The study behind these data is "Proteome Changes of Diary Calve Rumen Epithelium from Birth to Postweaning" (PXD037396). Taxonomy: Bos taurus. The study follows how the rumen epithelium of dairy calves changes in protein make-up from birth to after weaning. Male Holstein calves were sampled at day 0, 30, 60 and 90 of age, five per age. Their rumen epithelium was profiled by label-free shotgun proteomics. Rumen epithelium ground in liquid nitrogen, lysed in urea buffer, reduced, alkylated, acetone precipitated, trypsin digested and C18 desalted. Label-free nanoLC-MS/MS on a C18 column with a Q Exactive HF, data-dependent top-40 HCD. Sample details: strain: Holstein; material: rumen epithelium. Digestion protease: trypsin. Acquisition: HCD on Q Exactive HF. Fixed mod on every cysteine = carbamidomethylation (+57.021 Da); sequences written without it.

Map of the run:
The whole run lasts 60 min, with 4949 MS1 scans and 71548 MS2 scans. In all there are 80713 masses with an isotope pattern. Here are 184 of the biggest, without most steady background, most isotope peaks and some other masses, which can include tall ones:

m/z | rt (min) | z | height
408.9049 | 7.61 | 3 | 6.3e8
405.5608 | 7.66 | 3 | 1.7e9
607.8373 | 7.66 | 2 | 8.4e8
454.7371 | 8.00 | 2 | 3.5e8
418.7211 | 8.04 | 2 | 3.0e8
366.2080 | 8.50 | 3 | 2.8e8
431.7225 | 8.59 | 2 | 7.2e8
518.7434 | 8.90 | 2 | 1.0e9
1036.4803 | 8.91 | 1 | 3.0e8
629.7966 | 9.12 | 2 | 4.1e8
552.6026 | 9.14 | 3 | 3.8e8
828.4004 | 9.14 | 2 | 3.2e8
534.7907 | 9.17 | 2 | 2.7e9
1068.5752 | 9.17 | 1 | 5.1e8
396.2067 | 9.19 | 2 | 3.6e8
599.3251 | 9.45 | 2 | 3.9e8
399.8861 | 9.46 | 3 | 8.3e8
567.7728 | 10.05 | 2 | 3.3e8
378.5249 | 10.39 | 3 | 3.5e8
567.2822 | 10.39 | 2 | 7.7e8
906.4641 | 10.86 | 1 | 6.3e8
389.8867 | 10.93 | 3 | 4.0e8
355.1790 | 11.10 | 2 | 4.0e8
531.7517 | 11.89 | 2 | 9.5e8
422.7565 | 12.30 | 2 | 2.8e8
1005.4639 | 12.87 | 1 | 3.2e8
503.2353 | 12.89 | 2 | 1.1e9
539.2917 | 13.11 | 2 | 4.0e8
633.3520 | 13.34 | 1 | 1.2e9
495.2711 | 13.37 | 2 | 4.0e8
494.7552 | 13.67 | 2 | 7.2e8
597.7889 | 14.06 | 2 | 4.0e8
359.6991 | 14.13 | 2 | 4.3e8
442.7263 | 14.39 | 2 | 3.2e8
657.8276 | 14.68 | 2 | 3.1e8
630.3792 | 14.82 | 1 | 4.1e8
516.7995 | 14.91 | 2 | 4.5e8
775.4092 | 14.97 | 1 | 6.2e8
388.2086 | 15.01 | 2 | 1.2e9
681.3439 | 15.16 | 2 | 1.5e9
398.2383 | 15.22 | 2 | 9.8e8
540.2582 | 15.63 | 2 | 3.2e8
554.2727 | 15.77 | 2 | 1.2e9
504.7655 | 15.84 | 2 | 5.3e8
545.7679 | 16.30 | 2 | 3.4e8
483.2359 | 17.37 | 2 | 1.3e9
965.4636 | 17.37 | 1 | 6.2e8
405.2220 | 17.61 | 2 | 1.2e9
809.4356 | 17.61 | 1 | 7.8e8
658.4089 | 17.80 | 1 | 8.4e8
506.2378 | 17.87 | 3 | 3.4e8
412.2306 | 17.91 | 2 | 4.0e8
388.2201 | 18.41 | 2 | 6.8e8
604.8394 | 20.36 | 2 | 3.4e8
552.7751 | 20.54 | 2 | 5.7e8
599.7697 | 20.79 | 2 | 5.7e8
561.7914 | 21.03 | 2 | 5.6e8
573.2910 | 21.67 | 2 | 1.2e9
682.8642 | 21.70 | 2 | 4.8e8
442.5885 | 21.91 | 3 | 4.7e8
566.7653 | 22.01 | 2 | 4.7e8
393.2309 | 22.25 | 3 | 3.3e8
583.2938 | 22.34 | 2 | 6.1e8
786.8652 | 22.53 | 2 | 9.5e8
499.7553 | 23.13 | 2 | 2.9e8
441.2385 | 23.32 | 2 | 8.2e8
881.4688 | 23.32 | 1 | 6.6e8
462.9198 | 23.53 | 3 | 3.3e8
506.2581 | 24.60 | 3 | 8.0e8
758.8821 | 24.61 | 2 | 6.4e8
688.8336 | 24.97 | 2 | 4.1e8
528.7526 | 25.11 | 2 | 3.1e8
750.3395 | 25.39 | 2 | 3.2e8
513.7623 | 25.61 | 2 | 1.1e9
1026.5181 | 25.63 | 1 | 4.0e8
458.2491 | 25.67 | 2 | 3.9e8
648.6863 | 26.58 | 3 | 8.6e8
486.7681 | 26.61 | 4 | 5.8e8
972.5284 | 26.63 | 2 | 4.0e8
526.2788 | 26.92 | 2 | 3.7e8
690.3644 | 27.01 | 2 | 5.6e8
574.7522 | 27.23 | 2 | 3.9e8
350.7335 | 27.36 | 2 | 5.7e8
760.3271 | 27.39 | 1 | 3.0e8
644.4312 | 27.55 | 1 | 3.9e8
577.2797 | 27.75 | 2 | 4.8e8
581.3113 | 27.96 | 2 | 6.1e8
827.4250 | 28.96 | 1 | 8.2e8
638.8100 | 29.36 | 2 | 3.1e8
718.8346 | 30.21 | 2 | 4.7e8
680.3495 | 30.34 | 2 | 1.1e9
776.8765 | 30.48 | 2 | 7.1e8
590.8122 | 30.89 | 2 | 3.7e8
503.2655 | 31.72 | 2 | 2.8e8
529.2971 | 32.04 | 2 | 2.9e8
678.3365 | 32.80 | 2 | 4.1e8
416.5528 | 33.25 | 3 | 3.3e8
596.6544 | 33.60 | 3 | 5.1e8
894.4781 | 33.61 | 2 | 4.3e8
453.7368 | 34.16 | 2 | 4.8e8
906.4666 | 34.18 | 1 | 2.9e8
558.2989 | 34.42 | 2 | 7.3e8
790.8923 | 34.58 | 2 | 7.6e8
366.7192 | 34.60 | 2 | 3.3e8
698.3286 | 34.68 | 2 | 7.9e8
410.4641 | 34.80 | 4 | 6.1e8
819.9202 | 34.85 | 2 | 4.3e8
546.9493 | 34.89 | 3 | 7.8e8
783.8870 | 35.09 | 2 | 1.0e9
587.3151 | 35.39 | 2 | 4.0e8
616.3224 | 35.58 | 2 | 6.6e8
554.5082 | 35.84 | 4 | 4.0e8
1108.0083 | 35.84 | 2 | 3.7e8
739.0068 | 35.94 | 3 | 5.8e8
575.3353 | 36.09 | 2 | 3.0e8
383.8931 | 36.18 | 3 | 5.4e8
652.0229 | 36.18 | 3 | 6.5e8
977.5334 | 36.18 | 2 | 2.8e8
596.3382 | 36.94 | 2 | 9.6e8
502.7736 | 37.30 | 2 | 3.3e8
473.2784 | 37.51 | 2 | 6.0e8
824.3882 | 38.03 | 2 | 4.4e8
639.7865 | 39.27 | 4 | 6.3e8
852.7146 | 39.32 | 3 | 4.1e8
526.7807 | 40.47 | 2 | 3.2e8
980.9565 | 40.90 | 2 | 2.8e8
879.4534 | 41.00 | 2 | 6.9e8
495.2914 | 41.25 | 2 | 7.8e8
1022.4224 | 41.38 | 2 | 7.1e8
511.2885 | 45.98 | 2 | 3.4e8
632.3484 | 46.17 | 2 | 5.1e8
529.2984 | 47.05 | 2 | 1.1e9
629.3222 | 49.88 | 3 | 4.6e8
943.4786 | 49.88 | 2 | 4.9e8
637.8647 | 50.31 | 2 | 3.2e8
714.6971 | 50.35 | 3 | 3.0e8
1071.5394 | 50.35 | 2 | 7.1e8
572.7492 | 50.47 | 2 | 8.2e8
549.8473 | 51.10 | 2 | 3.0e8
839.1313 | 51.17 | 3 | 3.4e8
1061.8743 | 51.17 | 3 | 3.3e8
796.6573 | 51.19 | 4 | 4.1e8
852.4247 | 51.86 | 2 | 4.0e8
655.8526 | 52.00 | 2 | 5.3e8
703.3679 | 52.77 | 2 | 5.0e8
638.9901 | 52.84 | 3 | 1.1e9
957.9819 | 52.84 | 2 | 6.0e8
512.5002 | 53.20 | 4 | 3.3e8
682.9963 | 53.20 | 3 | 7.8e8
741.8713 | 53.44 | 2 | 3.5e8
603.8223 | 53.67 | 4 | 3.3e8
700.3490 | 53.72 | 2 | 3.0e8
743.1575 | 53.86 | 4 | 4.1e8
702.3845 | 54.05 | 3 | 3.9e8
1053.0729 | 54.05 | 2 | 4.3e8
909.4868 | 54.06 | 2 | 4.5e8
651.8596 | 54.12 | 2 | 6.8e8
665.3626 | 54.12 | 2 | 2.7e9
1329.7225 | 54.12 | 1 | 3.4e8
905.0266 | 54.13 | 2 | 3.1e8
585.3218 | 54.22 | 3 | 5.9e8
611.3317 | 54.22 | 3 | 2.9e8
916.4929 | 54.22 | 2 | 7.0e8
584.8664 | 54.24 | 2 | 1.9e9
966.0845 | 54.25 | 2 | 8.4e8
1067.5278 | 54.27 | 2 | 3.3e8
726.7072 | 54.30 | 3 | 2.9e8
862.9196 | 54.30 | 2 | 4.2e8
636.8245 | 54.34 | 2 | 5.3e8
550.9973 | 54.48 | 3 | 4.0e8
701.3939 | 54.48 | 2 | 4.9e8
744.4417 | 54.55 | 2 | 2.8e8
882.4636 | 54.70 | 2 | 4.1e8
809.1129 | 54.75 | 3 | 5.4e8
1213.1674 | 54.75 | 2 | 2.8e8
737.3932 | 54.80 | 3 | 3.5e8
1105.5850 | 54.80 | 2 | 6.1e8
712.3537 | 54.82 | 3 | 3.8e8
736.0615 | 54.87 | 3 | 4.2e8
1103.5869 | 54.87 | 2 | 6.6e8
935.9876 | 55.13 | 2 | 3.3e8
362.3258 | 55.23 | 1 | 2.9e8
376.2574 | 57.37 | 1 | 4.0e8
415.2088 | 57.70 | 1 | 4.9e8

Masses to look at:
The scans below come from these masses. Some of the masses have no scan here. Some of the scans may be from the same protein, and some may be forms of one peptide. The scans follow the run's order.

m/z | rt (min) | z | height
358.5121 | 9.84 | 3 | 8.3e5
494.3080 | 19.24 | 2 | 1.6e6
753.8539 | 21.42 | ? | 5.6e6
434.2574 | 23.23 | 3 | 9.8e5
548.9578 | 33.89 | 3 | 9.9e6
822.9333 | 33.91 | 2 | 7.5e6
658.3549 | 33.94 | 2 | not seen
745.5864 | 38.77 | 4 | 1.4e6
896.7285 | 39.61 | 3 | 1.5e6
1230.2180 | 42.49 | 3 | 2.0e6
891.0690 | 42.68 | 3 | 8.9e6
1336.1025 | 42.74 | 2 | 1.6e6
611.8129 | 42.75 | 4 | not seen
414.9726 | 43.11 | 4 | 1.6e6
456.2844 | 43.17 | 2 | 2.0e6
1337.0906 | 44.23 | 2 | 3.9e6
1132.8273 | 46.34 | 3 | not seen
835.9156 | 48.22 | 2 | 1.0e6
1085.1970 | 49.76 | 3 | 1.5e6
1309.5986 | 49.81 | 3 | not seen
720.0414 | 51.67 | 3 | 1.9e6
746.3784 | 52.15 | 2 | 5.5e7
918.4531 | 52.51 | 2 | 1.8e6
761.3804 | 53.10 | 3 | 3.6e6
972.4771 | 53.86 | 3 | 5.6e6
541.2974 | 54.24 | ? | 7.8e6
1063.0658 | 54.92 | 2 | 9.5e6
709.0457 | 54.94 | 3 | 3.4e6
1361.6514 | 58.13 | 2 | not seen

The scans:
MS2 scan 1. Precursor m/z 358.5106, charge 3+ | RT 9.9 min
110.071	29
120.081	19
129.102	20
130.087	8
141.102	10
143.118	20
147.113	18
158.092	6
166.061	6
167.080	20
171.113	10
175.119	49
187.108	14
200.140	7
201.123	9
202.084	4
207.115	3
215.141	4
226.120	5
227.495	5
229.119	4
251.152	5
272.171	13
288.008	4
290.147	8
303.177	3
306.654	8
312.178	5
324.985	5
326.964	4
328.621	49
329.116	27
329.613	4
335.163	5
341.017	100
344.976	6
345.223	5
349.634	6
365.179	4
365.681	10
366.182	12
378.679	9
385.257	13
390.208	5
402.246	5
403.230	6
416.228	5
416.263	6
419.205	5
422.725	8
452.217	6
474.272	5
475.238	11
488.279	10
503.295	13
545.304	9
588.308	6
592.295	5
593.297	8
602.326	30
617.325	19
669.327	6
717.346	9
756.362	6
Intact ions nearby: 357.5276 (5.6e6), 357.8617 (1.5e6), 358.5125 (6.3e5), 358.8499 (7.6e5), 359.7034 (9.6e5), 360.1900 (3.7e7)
Candidate: AVFSGHYHR - fairly high
Peaks accounted for: 110.071 -> imm H; 120.081 -> imm F; 143.118 -> a2; 158.092 -> y1-17; 171.113 -> b2; 175.119 -> y1; 306.654 -> y4(2+); 312.178 -> y2; 335.163 -> y5(2+); 378.679 -> y6(2+); 452.217 -> y7(2+); 475.238 -> y3; 669.327 -> y5; 756.362 -> y6

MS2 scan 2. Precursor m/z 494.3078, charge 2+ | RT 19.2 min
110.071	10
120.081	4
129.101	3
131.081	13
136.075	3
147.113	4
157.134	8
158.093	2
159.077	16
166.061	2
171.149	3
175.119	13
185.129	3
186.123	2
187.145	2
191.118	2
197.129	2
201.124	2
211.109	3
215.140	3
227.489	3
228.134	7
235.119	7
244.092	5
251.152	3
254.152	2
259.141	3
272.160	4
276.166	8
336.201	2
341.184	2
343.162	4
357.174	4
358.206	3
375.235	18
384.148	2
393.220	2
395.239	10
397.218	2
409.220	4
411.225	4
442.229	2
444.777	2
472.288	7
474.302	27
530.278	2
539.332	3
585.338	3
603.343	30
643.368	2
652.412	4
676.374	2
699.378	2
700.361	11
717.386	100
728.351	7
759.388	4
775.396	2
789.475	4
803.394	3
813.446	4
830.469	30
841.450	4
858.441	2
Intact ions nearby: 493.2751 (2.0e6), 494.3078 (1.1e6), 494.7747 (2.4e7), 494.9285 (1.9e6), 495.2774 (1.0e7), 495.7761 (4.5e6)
Candidate: no peptide assigned
Part of the spectrum fits: SAINEVVTR, charge 2, m/z 494.77; its peaks: 159.077 -> b2; 175.119 -> y1; 272.160 -> b3; 276.166 -> y2; 375.235 -> y3; 474.302 -> y4; 603.343 -> y5; 717.386 -> y6; 830.469 -> y7

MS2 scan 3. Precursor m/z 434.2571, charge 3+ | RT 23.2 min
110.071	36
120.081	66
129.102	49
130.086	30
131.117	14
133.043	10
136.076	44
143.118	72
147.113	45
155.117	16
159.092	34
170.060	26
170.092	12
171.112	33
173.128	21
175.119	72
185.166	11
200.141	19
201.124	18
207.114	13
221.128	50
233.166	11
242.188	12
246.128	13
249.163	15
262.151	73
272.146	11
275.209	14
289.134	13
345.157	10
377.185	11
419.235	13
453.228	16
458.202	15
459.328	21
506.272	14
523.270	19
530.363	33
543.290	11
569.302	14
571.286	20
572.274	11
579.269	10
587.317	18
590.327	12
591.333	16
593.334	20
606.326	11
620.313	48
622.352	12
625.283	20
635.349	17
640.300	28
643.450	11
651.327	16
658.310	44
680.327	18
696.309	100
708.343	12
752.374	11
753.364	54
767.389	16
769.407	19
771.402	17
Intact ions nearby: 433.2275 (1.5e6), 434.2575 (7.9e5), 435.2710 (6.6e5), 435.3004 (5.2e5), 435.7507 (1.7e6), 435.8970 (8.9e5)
Candidate: ERN[+0.9840]GLSLAALKK - fairly high
Peaks accounted for: 129.102 -> y1-18; 130.086 -> y1-17; 147.113 -> y1; 275.209 -> y2; 458.202 -> b4; 459.328 -> y4; 530.363 -> y5; 543.290 -> a5; 571.286 -> b5; 640.300 -> b6-18; 643.450 -> y6; 658.310 -> b6; 771.402 -> b7

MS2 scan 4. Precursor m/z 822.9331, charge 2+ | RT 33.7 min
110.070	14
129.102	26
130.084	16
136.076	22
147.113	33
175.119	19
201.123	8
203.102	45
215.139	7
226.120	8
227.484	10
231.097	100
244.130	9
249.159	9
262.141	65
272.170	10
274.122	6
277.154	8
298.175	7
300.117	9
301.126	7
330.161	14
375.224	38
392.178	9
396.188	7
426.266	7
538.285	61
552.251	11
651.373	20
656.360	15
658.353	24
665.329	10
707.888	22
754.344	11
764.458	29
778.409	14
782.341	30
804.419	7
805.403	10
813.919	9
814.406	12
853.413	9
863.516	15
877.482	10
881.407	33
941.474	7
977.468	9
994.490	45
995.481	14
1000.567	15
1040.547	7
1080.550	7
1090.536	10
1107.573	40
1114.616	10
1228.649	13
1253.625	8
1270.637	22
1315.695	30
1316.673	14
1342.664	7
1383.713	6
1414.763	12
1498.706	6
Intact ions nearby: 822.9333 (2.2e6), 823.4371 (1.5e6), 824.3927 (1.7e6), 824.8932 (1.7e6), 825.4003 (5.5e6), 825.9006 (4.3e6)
Candidate: TEVSNNHVLIYLDK - high
Peaks accounted for: 110.070 -> imm H; 129.102 -> y1-18; 130.084 -> y1-17; 136.076 -> imm Y; 147.113 -> y1; 203.102 -> a2; 231.097 -> b2; 244.130 -> y2-18; 249.159 -> internal-IY-28; 262.141 -> y2; 277.154 -> internal-IY; 330.161 -> b3; 375.224 -> y3; 392.178 -> internal-YLD; 538.285 -> y4; 651.373 -> y5; 658.353 -> y11(2+); 707.888 -> y12(2+); 754.344 -> a7; 764.458 -> y6; 782.341 -> b7; 813.919 -> p-18(2+); 814.406 -> p-17(2+); 853.413 -> a8; 863.516 -> y7; 881.407 -> b8; 977.468 -> b9-17; 994.490 -> b9; 1000.567 -> y8; 1090.536 -> b10-17; 1107.573 -> b10; 1114.616 -> y9; 1228.649 -> y10; 1253.625 -> b11-17; 1270.637 -> b11; 1315.695 -> y11; 1383.713 -> b12; 1414.763 -> y12

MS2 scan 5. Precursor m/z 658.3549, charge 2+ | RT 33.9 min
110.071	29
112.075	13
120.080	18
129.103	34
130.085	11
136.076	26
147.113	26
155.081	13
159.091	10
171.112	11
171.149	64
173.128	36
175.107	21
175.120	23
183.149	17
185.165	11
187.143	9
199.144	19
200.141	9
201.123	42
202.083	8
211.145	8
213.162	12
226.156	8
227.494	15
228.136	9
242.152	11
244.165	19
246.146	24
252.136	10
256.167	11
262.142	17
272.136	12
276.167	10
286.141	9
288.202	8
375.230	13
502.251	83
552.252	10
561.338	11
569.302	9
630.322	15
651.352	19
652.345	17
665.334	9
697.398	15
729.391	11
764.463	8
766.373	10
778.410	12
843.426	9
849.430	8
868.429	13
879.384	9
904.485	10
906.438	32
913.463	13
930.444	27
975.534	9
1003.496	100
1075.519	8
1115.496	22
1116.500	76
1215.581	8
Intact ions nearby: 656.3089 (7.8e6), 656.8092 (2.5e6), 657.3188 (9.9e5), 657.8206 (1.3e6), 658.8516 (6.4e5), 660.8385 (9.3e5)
Against scan 4, the neutral mass is about 329.16 Da lighter. Shared peaks include scan 4's y1, y2, y3 and y6. Shifted by that mass: that scan's b8 to 552.252 (b5 here), b9 to 665.334 (b6 here), b10 to 778.410 (b7 here).
Candidate: SNNHVLIYLDK - fairly high
Peaks accounted for: 110.071 -> imm H; 129.103 -> y1-18; 130.085 -> y1-17; 136.076 -> imm Y; 147.113 -> y1; 202.083 -> b2; 262.142 -> y2; 375.230 -> y3; 552.252 -> b5; 665.334 -> b6; 764.463 -> y6; 778.410 -> b7

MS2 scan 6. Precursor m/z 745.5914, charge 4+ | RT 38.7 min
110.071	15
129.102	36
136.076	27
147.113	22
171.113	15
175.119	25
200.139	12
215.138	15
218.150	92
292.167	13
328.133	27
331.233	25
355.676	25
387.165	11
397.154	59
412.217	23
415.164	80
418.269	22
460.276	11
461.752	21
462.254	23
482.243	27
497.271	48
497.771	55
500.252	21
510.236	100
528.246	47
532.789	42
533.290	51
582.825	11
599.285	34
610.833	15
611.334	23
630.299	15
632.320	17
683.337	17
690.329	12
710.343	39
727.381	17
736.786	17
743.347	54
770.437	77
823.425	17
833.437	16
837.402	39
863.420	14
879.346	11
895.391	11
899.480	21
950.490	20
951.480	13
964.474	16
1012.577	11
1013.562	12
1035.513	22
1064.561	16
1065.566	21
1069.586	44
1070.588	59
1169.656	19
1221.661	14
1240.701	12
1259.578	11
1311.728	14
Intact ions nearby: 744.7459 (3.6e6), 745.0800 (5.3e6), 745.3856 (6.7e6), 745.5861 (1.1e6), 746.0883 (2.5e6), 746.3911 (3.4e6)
Candidate: YKVEYPTM[+15.9949]YSTDPEN[+0.9840]GHIFNCIQR - medium; or YKVEYP[+15.9949]TMYSTDPEN[+0.9840]GHIFNCIQR - very low
Peaks accounted for under the best match: 110.071 -> imm H; 136.076 -> imm Y; 175.119 -> y1; 292.167 -> b2; 630.299 -> y10(2+); 683.337 -> b5; 690.329 -> y5; 743.347 -> y12(2+); 837.402 -> y6; 863.420 -> b7-18; 950.490 -> y7; 964.474 -> b8-64; 1259.578 -> y10

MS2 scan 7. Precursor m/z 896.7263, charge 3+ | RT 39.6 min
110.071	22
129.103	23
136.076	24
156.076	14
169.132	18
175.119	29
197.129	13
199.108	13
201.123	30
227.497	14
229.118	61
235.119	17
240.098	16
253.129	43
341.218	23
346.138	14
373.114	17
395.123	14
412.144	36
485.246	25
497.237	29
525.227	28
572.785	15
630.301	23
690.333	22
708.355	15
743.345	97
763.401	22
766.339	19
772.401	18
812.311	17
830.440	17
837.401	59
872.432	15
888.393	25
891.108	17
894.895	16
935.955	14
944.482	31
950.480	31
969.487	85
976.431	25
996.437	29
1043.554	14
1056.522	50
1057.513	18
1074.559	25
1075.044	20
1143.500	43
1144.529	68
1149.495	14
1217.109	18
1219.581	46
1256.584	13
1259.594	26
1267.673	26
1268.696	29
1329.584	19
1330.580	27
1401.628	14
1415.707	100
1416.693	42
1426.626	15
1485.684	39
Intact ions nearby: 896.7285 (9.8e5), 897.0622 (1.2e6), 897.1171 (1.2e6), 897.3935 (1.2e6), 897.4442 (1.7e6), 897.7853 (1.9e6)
Candidate: VEYPTM[+15.9949]YSTDPEN[+0.9840]GHIFNCIQR - medium; or VEYP[+15.9949]TMYSTDPEN[+0.9840]GHIFNCIQR - very low
Peaks accounted for under the best match: 110.071 -> imm H; 136.076 -> imm Y; 175.119 -> y1; 201.123 -> a2; 229.118 -> b2; 572.785 -> y9(2+); 630.301 -> y10(2+); 690.333 -> y5; 743.345 -> y12(2+); 766.339 -> y19(3+); 837.401 -> y6; 894.895 -> y15(2+); 950.480 -> y7; 976.431 -> y16(2+); 1259.594 -> y10; 1485.684 -> y12

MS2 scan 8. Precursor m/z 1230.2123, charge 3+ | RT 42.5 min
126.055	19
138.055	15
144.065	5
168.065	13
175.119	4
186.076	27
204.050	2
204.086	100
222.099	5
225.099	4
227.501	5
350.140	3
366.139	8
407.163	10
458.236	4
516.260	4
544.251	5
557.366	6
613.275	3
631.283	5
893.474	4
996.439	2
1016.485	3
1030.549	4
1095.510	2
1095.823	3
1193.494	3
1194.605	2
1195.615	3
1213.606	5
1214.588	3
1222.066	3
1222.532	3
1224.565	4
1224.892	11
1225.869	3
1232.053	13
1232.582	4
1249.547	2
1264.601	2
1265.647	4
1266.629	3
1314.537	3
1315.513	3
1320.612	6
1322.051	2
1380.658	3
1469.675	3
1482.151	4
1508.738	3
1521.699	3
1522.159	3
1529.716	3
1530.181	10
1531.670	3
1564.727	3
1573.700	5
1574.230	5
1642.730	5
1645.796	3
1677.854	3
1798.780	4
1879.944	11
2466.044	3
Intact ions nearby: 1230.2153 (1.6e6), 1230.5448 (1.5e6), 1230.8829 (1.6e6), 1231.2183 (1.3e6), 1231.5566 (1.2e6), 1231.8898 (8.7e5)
Candidate: no confident match

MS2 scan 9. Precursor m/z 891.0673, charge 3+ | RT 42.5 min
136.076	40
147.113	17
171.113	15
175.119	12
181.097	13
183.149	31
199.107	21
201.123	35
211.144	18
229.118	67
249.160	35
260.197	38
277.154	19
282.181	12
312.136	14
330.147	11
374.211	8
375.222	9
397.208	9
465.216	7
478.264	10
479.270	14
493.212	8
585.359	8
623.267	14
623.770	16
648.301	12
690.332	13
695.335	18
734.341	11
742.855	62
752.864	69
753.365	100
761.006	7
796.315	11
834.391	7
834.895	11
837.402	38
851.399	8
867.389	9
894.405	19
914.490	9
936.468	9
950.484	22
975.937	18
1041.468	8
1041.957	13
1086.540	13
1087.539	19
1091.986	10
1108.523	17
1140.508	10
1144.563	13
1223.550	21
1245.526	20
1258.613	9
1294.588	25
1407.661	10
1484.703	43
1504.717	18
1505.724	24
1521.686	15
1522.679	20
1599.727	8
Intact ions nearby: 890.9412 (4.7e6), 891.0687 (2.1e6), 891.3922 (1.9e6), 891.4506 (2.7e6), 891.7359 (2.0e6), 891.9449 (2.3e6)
Candidate: VEYPTMYSTDPENGHIFNCIQR - high
Peaks accounted for: 136.076 -> imm Y; 175.119 -> y1; 201.123 -> a2; 229.118 -> b2; 312.136 -> internal-PTM-18; 330.147 -> internal-PTM; 493.212 -> internal-YPTM; 690.332 -> y5; 734.341 -> y12-17(2+); 742.855 -> y12(2+); 837.402 -> y6; 894.405 -> y15(2+); 950.484 -> y7; 975.937 -> y16(2+); 1041.468 -> y17(2+); 1087.539 -> y8; 1091.986 -> y18(2+); 1140.508 -> y19(2+); 1144.563 -> y9; 1258.613 -> y10; 1484.703 -> y12; 1599.727 -> y13

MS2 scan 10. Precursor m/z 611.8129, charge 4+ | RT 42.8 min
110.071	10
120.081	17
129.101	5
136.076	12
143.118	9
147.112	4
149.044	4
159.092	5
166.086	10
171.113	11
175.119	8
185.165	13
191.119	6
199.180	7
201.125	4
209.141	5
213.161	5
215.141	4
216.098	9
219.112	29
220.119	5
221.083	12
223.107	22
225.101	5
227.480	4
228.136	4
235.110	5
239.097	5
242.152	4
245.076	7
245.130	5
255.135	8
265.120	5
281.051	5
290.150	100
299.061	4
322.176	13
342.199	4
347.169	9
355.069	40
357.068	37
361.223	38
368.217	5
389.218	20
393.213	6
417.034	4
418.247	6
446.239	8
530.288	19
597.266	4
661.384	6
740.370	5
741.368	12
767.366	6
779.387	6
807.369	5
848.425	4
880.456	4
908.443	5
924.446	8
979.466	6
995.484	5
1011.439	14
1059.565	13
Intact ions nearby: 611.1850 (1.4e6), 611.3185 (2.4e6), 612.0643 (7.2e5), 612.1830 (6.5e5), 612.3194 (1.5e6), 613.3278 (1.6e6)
Candidate: SHTLELGADFSQVPSVDHVLHR - fairly high
Peaks accounted for: 110.071 -> imm H; 120.081 -> imm F; 175.119 -> y1; 220.119 -> b4(2+); 225.101 -> b2; 530.288 -> y9(2+); 661.384 -> y5; 924.446 -> b9; 1059.565 -> y9

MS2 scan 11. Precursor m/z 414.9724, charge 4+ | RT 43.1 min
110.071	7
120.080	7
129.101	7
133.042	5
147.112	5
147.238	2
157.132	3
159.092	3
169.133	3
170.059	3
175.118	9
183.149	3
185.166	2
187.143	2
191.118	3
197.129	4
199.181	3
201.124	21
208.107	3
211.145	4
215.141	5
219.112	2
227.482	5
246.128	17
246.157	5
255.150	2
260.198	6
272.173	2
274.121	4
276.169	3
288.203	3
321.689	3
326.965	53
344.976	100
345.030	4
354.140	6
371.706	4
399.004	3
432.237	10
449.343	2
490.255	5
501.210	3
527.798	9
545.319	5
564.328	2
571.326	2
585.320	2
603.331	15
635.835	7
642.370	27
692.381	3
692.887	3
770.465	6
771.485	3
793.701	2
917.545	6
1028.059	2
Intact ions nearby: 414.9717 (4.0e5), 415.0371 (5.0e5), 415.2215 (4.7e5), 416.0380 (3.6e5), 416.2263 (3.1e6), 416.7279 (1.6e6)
Candidate: ICLTDHFKPLWAR - high
Peaks accounted for: 110.071 -> imm H; 120.080 -> imm F; 133.042 -> imm C(cam); 159.092 -> imm W; 175.118 -> y1; 208.107 -> y3-17(2+); 246.128 -> a2; 246.157 -> y2; 274.121 -> b2; 321.689 -> y5(2+); 354.140 -> internal-TDH; 432.237 -> y3; 501.210 -> internal-TDHF; 527.798 -> y8(2+); 545.319 -> y4; 585.320 -> y9(2+); 635.835 -> y10(2+); 642.370 -> y5; 692.381 -> y11(2+); 692.887 -> y11(2+) iso1; 770.465 -> y6; 917.545 -> y7

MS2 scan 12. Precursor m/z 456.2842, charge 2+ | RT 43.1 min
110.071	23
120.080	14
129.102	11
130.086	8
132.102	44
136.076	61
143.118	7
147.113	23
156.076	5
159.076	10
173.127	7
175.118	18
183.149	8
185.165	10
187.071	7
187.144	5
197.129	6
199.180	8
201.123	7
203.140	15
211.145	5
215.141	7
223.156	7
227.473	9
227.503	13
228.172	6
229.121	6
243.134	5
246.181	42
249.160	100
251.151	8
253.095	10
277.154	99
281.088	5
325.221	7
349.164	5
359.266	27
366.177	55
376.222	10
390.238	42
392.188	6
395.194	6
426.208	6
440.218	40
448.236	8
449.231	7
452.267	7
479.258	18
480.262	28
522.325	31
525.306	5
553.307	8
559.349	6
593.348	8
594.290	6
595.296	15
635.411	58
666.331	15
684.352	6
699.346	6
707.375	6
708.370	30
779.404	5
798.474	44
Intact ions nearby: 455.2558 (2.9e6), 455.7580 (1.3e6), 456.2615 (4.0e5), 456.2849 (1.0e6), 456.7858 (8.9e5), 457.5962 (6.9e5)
Candidate: IYLYLVK - high
Peaks accounted for: 129.102 -> y1-18; 130.086 -> y1-17; 136.076 -> imm Y; 147.113 -> y1; 228.172 -> y2-18; 246.181 -> y2; 249.160 -> a2; 277.154 -> b2; 359.266 -> y3; 376.222 -> internal-YLV; 390.238 -> b3; 440.218 -> internal-YLY; 522.325 -> y4; 525.306 -> a4; 553.307 -> b4; 635.411 -> y5; 798.474 -> y6

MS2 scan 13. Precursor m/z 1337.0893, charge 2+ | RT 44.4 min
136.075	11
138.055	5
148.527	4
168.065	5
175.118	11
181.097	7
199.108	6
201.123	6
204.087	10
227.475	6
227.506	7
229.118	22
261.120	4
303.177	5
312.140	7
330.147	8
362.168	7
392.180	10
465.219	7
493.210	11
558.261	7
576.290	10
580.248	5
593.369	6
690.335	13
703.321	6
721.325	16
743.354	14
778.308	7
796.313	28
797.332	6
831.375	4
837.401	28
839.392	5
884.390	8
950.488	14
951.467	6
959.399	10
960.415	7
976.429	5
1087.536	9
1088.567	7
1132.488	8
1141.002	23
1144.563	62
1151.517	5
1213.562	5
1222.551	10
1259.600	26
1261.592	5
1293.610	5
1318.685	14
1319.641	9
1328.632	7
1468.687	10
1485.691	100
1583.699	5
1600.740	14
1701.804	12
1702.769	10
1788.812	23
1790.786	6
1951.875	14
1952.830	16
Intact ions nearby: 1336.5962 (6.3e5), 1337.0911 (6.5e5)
Candidate: VEYPTMYSTDPEN[+0.9840]GHIFNCIQR as its M+1 isotope - fairly high
Peaks accounted for: 136.075 -> imm Y; 175.118 -> y1; 181.097 -> internal-PT-18; 199.108 -> internal-PT; 201.123 -> a2; 229.118 -> b2; 303.177 -> y2; 312.140 -> internal-PTM-18; 330.147 -> internal-PTM; 362.168 -> internal-YPT; 392.180 -> b3; 493.210 -> internal-YPTM; 576.290 -> y4; 580.248 -> internal-PTMYS; 690.335 -> y5; 703.321 -> b6-18; 721.325 -> b6; 743.354 -> y12(2+); 837.401 -> y6; 884.390 -> b7; 950.488 -> y7; 976.429 -> y16(2+); 1087.536 -> y8; 1132.488 -> y19-17(2+); 1141.002 -> y19(2+); 1144.563 -> y9; 1222.551 -> y20(2+); 1259.600 -> y10; 1468.687 -> y12-17; 1485.691 -> y12; 1583.699 -> y13-17; 1600.740 -> y13; 1788.812 -> y15; 1951.875 -> y16

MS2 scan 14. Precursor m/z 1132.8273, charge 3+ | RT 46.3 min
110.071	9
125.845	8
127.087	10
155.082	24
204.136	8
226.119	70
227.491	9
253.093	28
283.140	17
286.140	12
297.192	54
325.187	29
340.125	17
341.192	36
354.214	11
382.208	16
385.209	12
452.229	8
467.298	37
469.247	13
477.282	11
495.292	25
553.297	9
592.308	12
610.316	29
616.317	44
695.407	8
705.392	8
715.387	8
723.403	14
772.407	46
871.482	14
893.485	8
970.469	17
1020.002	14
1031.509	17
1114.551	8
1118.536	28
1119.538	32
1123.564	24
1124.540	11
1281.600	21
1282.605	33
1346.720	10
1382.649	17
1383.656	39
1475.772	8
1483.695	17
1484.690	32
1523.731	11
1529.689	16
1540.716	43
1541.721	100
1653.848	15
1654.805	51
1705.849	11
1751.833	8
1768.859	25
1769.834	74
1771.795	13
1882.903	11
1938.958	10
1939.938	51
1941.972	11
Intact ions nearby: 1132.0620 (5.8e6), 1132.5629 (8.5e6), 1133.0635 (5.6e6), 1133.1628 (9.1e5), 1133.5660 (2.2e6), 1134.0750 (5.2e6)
Candidate: DHSPCYGYQWLSEEHQDAYHSANLVFSR - low
Peaks accounted for: 110.071 -> imm H; 253.093 -> b2; 340.125 -> b3; 893.485 -> y8; 1281.600 -> y21-18(2+)

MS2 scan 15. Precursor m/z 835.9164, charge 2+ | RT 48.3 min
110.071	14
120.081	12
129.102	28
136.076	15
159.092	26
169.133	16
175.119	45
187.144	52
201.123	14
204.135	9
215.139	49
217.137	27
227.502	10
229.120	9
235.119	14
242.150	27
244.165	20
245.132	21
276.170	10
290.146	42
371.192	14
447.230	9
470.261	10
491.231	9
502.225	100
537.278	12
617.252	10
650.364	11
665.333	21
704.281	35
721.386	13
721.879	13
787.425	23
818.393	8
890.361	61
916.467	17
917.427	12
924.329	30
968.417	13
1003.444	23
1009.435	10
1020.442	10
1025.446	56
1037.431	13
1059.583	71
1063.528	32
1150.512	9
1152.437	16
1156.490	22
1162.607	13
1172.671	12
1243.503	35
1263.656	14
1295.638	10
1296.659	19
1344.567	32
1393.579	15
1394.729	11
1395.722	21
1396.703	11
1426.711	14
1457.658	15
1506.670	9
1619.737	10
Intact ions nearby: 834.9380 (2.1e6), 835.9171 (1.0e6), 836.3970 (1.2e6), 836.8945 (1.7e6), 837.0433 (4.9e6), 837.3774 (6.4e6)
Candidate: IMYTVFEHTFQVR - high
Peaks accounted for: 110.071 -> imm H; 120.081 -> imm F; 136.076 -> imm Y; 175.119 -> y1; 217.137 -> a2; 245.132 -> b2; 491.231 -> b4-18; 650.364 -> y5; 787.425 -> y6; 916.467 -> y7; 1063.528 -> y8; 1162.607 -> y9; 1263.656 -> y10; 1426.711 -> y11
Likely also present: TILTSMGMGDAFSQGR, charge 2, m/z 836.39; its peaks: 215.139 -> b2; 447.230 -> y4; 665.333 -> y6; 1025.446 -> y10; 1156.490 -> y11; 1344.567 -> y13; 1457.658 -> y14

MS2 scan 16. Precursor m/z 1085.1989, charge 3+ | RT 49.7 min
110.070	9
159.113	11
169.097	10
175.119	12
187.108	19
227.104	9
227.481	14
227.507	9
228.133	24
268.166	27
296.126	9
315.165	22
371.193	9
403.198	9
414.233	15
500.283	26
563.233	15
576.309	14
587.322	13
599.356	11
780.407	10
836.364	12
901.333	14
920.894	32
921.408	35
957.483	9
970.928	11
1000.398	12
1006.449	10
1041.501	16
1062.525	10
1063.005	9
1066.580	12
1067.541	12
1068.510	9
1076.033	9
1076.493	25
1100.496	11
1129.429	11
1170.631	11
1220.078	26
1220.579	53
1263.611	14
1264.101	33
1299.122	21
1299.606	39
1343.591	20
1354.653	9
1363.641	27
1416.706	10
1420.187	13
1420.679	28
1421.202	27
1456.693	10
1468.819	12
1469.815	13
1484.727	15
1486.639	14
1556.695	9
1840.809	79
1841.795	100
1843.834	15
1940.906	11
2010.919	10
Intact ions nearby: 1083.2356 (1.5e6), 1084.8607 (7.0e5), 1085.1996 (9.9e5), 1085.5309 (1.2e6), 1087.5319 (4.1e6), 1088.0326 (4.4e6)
Candidate: VSVQLEASPAFLAVPEKEQ[+0.9840]ETYCICGNGR - low; or VSVQLEASPAFLAVPEKEQETYCICGNGR as its M+1 isotope - very low
Peaks accounted for under the best match: 159.113 -> a2; 169.097 -> b2-18; 175.119 -> y1; 187.108 -> b2; 268.166 -> b3-18; 315.165 -> internal-SVQ; 371.193 -> internal-QLE; 403.198 -> y4; 414.233 -> b4; 563.233 -> y5; 599.356 -> internal-PAFLAV; 836.364 -> y7; 921.408 -> y15(2+); 970.928 -> y16(2+); 1006.449 -> y17(2+); 1063.005 -> y18(2+); 1220.579 -> y21(2+); 1264.101 -> y22(2+); 1299.606 -> y23(2+); 1420.679 -> y25(2+); 1841.795 -> y15

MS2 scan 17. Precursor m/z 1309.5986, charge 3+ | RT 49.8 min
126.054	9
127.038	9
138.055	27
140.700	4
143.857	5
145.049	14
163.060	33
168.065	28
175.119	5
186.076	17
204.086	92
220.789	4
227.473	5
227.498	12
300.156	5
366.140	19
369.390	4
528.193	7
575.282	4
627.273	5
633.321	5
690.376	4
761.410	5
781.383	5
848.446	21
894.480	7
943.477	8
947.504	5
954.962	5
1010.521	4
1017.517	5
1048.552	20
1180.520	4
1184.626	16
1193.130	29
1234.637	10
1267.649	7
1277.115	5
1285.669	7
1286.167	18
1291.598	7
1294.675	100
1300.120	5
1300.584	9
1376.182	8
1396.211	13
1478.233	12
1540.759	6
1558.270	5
Candidate: GCLLLSHLN[+1540.5285]ETVTVSASLESVR as its M+1 isotope - fairly high
Peaks accounted for: 138.055 -> ox HexNAc fragment; 168.065 -> ox HexNAc-2H2O; 175.119 -> y1; 186.076 -> ox HexNAc-H2O; 204.086 -> ox HexNAc; 366.140 -> ox HexHexNAc; 528.193 -> ox Hex2HexNAc; 690.376 -> y6; 761.410 -> y7; 848.446 -> y8; 894.480 -> b8; 947.504 -> y9; 1048.552 -> y10; 1193.130 -> Y0(2+); 1294.675 -> Y1(2+); 1396.211 -> Y2(2+); 1558.270 -> Y4(2+)

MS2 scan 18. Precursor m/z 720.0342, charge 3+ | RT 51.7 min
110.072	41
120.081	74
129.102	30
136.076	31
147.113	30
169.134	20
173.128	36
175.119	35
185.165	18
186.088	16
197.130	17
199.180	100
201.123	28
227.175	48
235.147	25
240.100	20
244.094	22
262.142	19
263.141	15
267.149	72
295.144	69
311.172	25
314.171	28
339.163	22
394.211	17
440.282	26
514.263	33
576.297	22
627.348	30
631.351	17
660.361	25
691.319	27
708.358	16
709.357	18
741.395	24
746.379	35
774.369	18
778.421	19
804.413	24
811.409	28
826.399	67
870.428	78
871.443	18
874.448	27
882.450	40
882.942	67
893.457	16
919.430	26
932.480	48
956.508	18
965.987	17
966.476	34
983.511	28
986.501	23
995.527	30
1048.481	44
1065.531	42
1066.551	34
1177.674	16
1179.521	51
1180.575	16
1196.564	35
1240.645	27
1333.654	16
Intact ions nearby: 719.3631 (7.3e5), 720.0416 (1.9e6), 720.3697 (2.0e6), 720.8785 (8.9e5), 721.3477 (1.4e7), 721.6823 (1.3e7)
Candidate: FFVLCGDLVHAMPGRPWR - fairly high
Peaks accounted for: 110.072 -> imm H; 120.081 -> imm F; 175.119 -> y1; 267.149 -> a2; 295.144 -> b2; 394.211 -> b3; 660.361 -> y11(2+); 709.357 -> y12-17(2+); 746.379 -> y13(2+); 826.399 -> y14(2+); 882.942 -> y15(2+); 932.480 -> y16(2+)

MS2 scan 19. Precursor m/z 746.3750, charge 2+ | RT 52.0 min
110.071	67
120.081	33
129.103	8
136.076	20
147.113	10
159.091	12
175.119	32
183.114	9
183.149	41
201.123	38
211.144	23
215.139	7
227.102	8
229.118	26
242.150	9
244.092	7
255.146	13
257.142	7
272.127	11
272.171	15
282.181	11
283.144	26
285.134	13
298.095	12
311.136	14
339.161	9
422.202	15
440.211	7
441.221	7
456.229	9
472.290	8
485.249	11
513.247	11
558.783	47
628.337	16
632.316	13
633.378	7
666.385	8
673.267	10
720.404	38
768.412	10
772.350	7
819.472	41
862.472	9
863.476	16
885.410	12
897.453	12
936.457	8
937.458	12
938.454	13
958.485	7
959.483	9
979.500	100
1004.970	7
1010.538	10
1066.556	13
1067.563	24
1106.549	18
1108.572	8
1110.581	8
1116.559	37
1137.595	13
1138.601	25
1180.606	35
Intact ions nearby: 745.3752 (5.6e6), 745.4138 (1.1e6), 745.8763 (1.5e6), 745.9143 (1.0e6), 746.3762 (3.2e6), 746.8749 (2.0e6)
Candidate: DLFHCVSFTLPR - high
Peaks accounted for: 110.071 -> imm H; 120.081 -> imm F; 175.119 -> y1; 183.149 -> internal-LP-28; 201.123 -> a2; 211.144 -> internal-LP; 215.139 -> internal-TL; 229.118 -> b2; 255.146 -> y2-17; 272.171 -> y2; 285.134 -> internal-FH; 298.095 -> internal-HC; 485.249 -> a4; 513.247 -> b4; 558.783 -> y9(2+); 632.316 -> y10(2+); 633.378 -> y5; 720.404 -> y6; 772.350 -> b6; 819.472 -> y7; 979.500 -> y8; 1116.559 -> y9

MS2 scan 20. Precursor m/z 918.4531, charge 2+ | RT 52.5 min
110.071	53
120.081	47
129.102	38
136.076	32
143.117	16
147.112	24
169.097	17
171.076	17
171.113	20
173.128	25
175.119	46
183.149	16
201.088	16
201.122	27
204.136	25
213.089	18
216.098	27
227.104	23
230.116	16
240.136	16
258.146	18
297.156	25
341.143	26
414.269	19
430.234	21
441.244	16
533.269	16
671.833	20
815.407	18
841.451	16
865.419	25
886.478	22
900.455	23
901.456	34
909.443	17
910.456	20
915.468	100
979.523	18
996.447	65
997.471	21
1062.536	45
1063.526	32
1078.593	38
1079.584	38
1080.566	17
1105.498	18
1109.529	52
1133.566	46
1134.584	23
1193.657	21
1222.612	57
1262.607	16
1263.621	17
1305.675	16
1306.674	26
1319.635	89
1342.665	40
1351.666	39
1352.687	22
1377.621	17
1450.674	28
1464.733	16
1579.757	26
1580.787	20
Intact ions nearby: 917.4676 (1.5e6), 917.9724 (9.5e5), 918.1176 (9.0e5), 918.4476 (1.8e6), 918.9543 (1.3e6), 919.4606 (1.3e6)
Candidate: GLNTMGEAFPVWEAASR - fairly high
Peaks accounted for: 120.081 -> imm F; 143.117 -> a2; 171.113 -> b2; 175.119 -> y1; 230.116 -> internal-AAS; 533.269 -> y5; 909.443 -> p-18(2+); 915.468 -> y8; 1062.536 -> y9; 1133.566 -> y10; 1262.607 -> y11; 1263.621 -> y11 iso1; 1319.635 -> y12; 1450.674 -> y13

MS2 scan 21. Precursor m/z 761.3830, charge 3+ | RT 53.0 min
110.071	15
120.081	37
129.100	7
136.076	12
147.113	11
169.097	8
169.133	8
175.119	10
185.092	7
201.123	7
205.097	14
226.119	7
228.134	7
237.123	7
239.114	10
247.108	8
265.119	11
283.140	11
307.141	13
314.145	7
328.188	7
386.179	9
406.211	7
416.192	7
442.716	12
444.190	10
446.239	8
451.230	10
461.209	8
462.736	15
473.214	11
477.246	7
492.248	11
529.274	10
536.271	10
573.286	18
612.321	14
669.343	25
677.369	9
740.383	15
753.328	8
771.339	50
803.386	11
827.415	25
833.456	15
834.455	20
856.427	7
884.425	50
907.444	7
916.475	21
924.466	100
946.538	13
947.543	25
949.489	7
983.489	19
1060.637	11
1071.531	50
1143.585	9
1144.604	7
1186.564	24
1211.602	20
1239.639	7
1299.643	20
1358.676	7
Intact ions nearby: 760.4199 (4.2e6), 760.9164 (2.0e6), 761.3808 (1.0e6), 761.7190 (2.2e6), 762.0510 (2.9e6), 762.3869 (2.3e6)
Candidate: THFSPSNIVLDFPSAGPGPWR - high
Peaks accounted for: 110.071 -> imm H; 120.081 -> imm F; 175.119 -> y1; 185.092 -> internal-SP; 226.119 -> internal-AGP; 228.134 -> internal-NI; 239.114 -> b2; 283.140 -> internal-AGPG; 328.188 -> internal-VLD; 386.179 -> b3; 442.716 -> b8(2+); 462.736 -> y9(2+); 473.214 -> b4; 492.248 -> b9(2+); 536.271 -> y10(2+); 612.321 -> y5; 669.343 -> y6; 740.383 -> y7; 753.328 -> b7-18; 771.339 -> b7; 827.415 -> y8; 856.427 -> a8; 884.425 -> b8; 907.444 -> y9-17; 924.466 -> y9; 983.489 -> b9; 1071.531 -> y10; 1186.564 -> y11; 1211.602 -> b11; 1299.643 -> y12; 1358.676 -> b12
Likely also present: FGANAILGVSLAVCK, charge 2, m/z 760.42; its peaks: 147.113 -> y1; 205.097 -> b2; 307.141 -> y2; 406.211 -> y3; 477.246 -> y4; 833.456 -> y8; 946.538 -> y9

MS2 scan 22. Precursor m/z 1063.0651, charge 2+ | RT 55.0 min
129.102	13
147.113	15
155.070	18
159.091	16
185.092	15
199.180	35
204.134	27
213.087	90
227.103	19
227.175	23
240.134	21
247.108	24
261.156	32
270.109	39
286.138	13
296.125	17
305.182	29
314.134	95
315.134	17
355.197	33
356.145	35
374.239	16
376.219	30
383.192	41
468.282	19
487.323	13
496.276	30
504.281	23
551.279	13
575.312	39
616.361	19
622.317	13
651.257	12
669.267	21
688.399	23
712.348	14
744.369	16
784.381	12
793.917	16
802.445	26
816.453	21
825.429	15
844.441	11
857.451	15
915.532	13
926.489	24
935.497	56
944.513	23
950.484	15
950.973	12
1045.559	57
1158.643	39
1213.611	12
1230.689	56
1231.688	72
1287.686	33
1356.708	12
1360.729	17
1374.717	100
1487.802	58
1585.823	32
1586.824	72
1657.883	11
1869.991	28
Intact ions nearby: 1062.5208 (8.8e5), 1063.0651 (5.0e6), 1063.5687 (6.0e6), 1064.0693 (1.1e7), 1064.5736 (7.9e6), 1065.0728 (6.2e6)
Candidate: ILPDTPEEPFALWEILNK - high
Peaks accounted for: 129.102 -> y1-18; 147.113 -> y1; 159.091 -> imm W; 199.180 -> a2; 227.175 -> b2; 261.156 -> y2; 374.239 -> y3; 487.323 -> y4; 616.361 -> y5; 802.445 -> y6; 915.532 -> y7; 1230.689 -> y10; 1231.688 -> y10 iso1; 1585.823 -> y13

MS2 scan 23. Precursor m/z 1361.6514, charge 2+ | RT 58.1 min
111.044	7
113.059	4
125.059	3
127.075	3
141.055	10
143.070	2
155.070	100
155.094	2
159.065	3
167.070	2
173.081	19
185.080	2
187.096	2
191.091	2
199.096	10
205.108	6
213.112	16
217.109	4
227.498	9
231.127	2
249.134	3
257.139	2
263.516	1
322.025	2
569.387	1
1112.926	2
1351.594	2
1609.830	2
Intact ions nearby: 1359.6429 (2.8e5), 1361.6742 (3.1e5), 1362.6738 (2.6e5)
Candidate: unassigned

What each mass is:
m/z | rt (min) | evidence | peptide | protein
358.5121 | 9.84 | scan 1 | AVFSGHYHR | CPPED1
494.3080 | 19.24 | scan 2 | unknown | -
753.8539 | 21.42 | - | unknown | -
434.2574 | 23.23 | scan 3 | ERN[+0.9840]GLSLAALKK | H1-5
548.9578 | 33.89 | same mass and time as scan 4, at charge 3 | TEVSNNHVLIYLDK | A2M
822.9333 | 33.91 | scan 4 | TEVSNNHVLIYLDK | A2M
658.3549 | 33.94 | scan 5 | SNNHVLIYLDK | A2M
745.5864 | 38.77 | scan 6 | YKVEYPTM[+15.9949]YSTDPEN[+0.9840]GHIFNCIQR (site uncertain) | MGST3
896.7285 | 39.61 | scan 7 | VEYPTM[+15.9949]YSTDPEN[+0.9840]GHIFNCIQR (site uncertain) | MGST3
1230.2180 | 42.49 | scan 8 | unknown | -
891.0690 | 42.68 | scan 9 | VEYPTMYSTDPENGHIFNCIQR | MGST3
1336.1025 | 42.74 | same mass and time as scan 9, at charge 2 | VEYPTMYSTDPENGHIFNCIQR | MGST3
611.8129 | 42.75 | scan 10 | SHTLELGADFSQVPSVDHVLHR | PROM2
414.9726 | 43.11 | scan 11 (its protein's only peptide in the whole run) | ICLTDHFKPLWAR | UFC1 (rests on one peptide)
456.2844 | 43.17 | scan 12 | IYLYLVK | GARS1
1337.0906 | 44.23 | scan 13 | VEYPTMYSTDPEN[+0.9840]GHIFNCIQR as its M+1 isotope | MGST3
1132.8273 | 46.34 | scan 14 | DHSPCYGYQWLSEEHQDAYHSANLVFSR (uncertain) | A2M, if the peptide is right
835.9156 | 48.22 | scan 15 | IMYTVFEHTFQVR | GARS1
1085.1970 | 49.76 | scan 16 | VSVQLEASPAFLAVPEKEQ[+0.9840]ETYCICGNGR (only a guess) | A2M, if the peptide is right
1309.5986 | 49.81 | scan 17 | GCLLLSHLN[+1540.5285]ETVTVSASLESVR as its M+1 isotope | A2M
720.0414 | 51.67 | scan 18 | FFVLCGDLVHAMPGRPWR | CPPED1
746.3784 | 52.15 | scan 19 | DLFHCVSFTLPR | A2M
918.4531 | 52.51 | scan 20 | GLNTMGEAFPVWEAASR | PROM2
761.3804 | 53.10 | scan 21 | THFSPSNIVLDFPSAGPGPWR | QSOX1
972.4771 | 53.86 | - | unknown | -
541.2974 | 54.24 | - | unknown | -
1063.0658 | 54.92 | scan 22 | ILPDTPEEPFALWEILNK | COL14A1
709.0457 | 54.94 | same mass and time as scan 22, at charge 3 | ILPDTPEEPFALWEILNK | COL14A1
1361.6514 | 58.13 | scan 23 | unknown | -

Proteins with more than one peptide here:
- Scans 1 and 18: 2 peptides of Serine/threonine-protein phosphatase CPPED1 (CPPED1, Q58DC0). These scans cover residues 84-101 and 241-249 of its 313 residues.
- Scans 4, 5, 17 and 19: 4 peptides of Alpha-2-macroglobulin (A2M, Q7SIH1). These scans cover residues 47-68, 82-93 and 1444-1457 of its 1510 residues. Scans 14 and 16 may belong here too.
- Scans 6, 7, 9 and 13: 2 peptides of Glutathione S-transferase 3, mitochondrial (MGST3, Q3T100). These scans cover residues 36-59 of its 152 residues.
- Scans 10 and 20: 2 peptides of Prominin 2 (PROM2, E1BM92). These scans cover residues 313-334 and 382-398 of its 833 residues.
- Scans 12 and 15: 2 peptides of Glycine--tRNA ligase (GARS1, A5D7A2). These scans cover residues 413-419 and 584-596 of its 739 residues.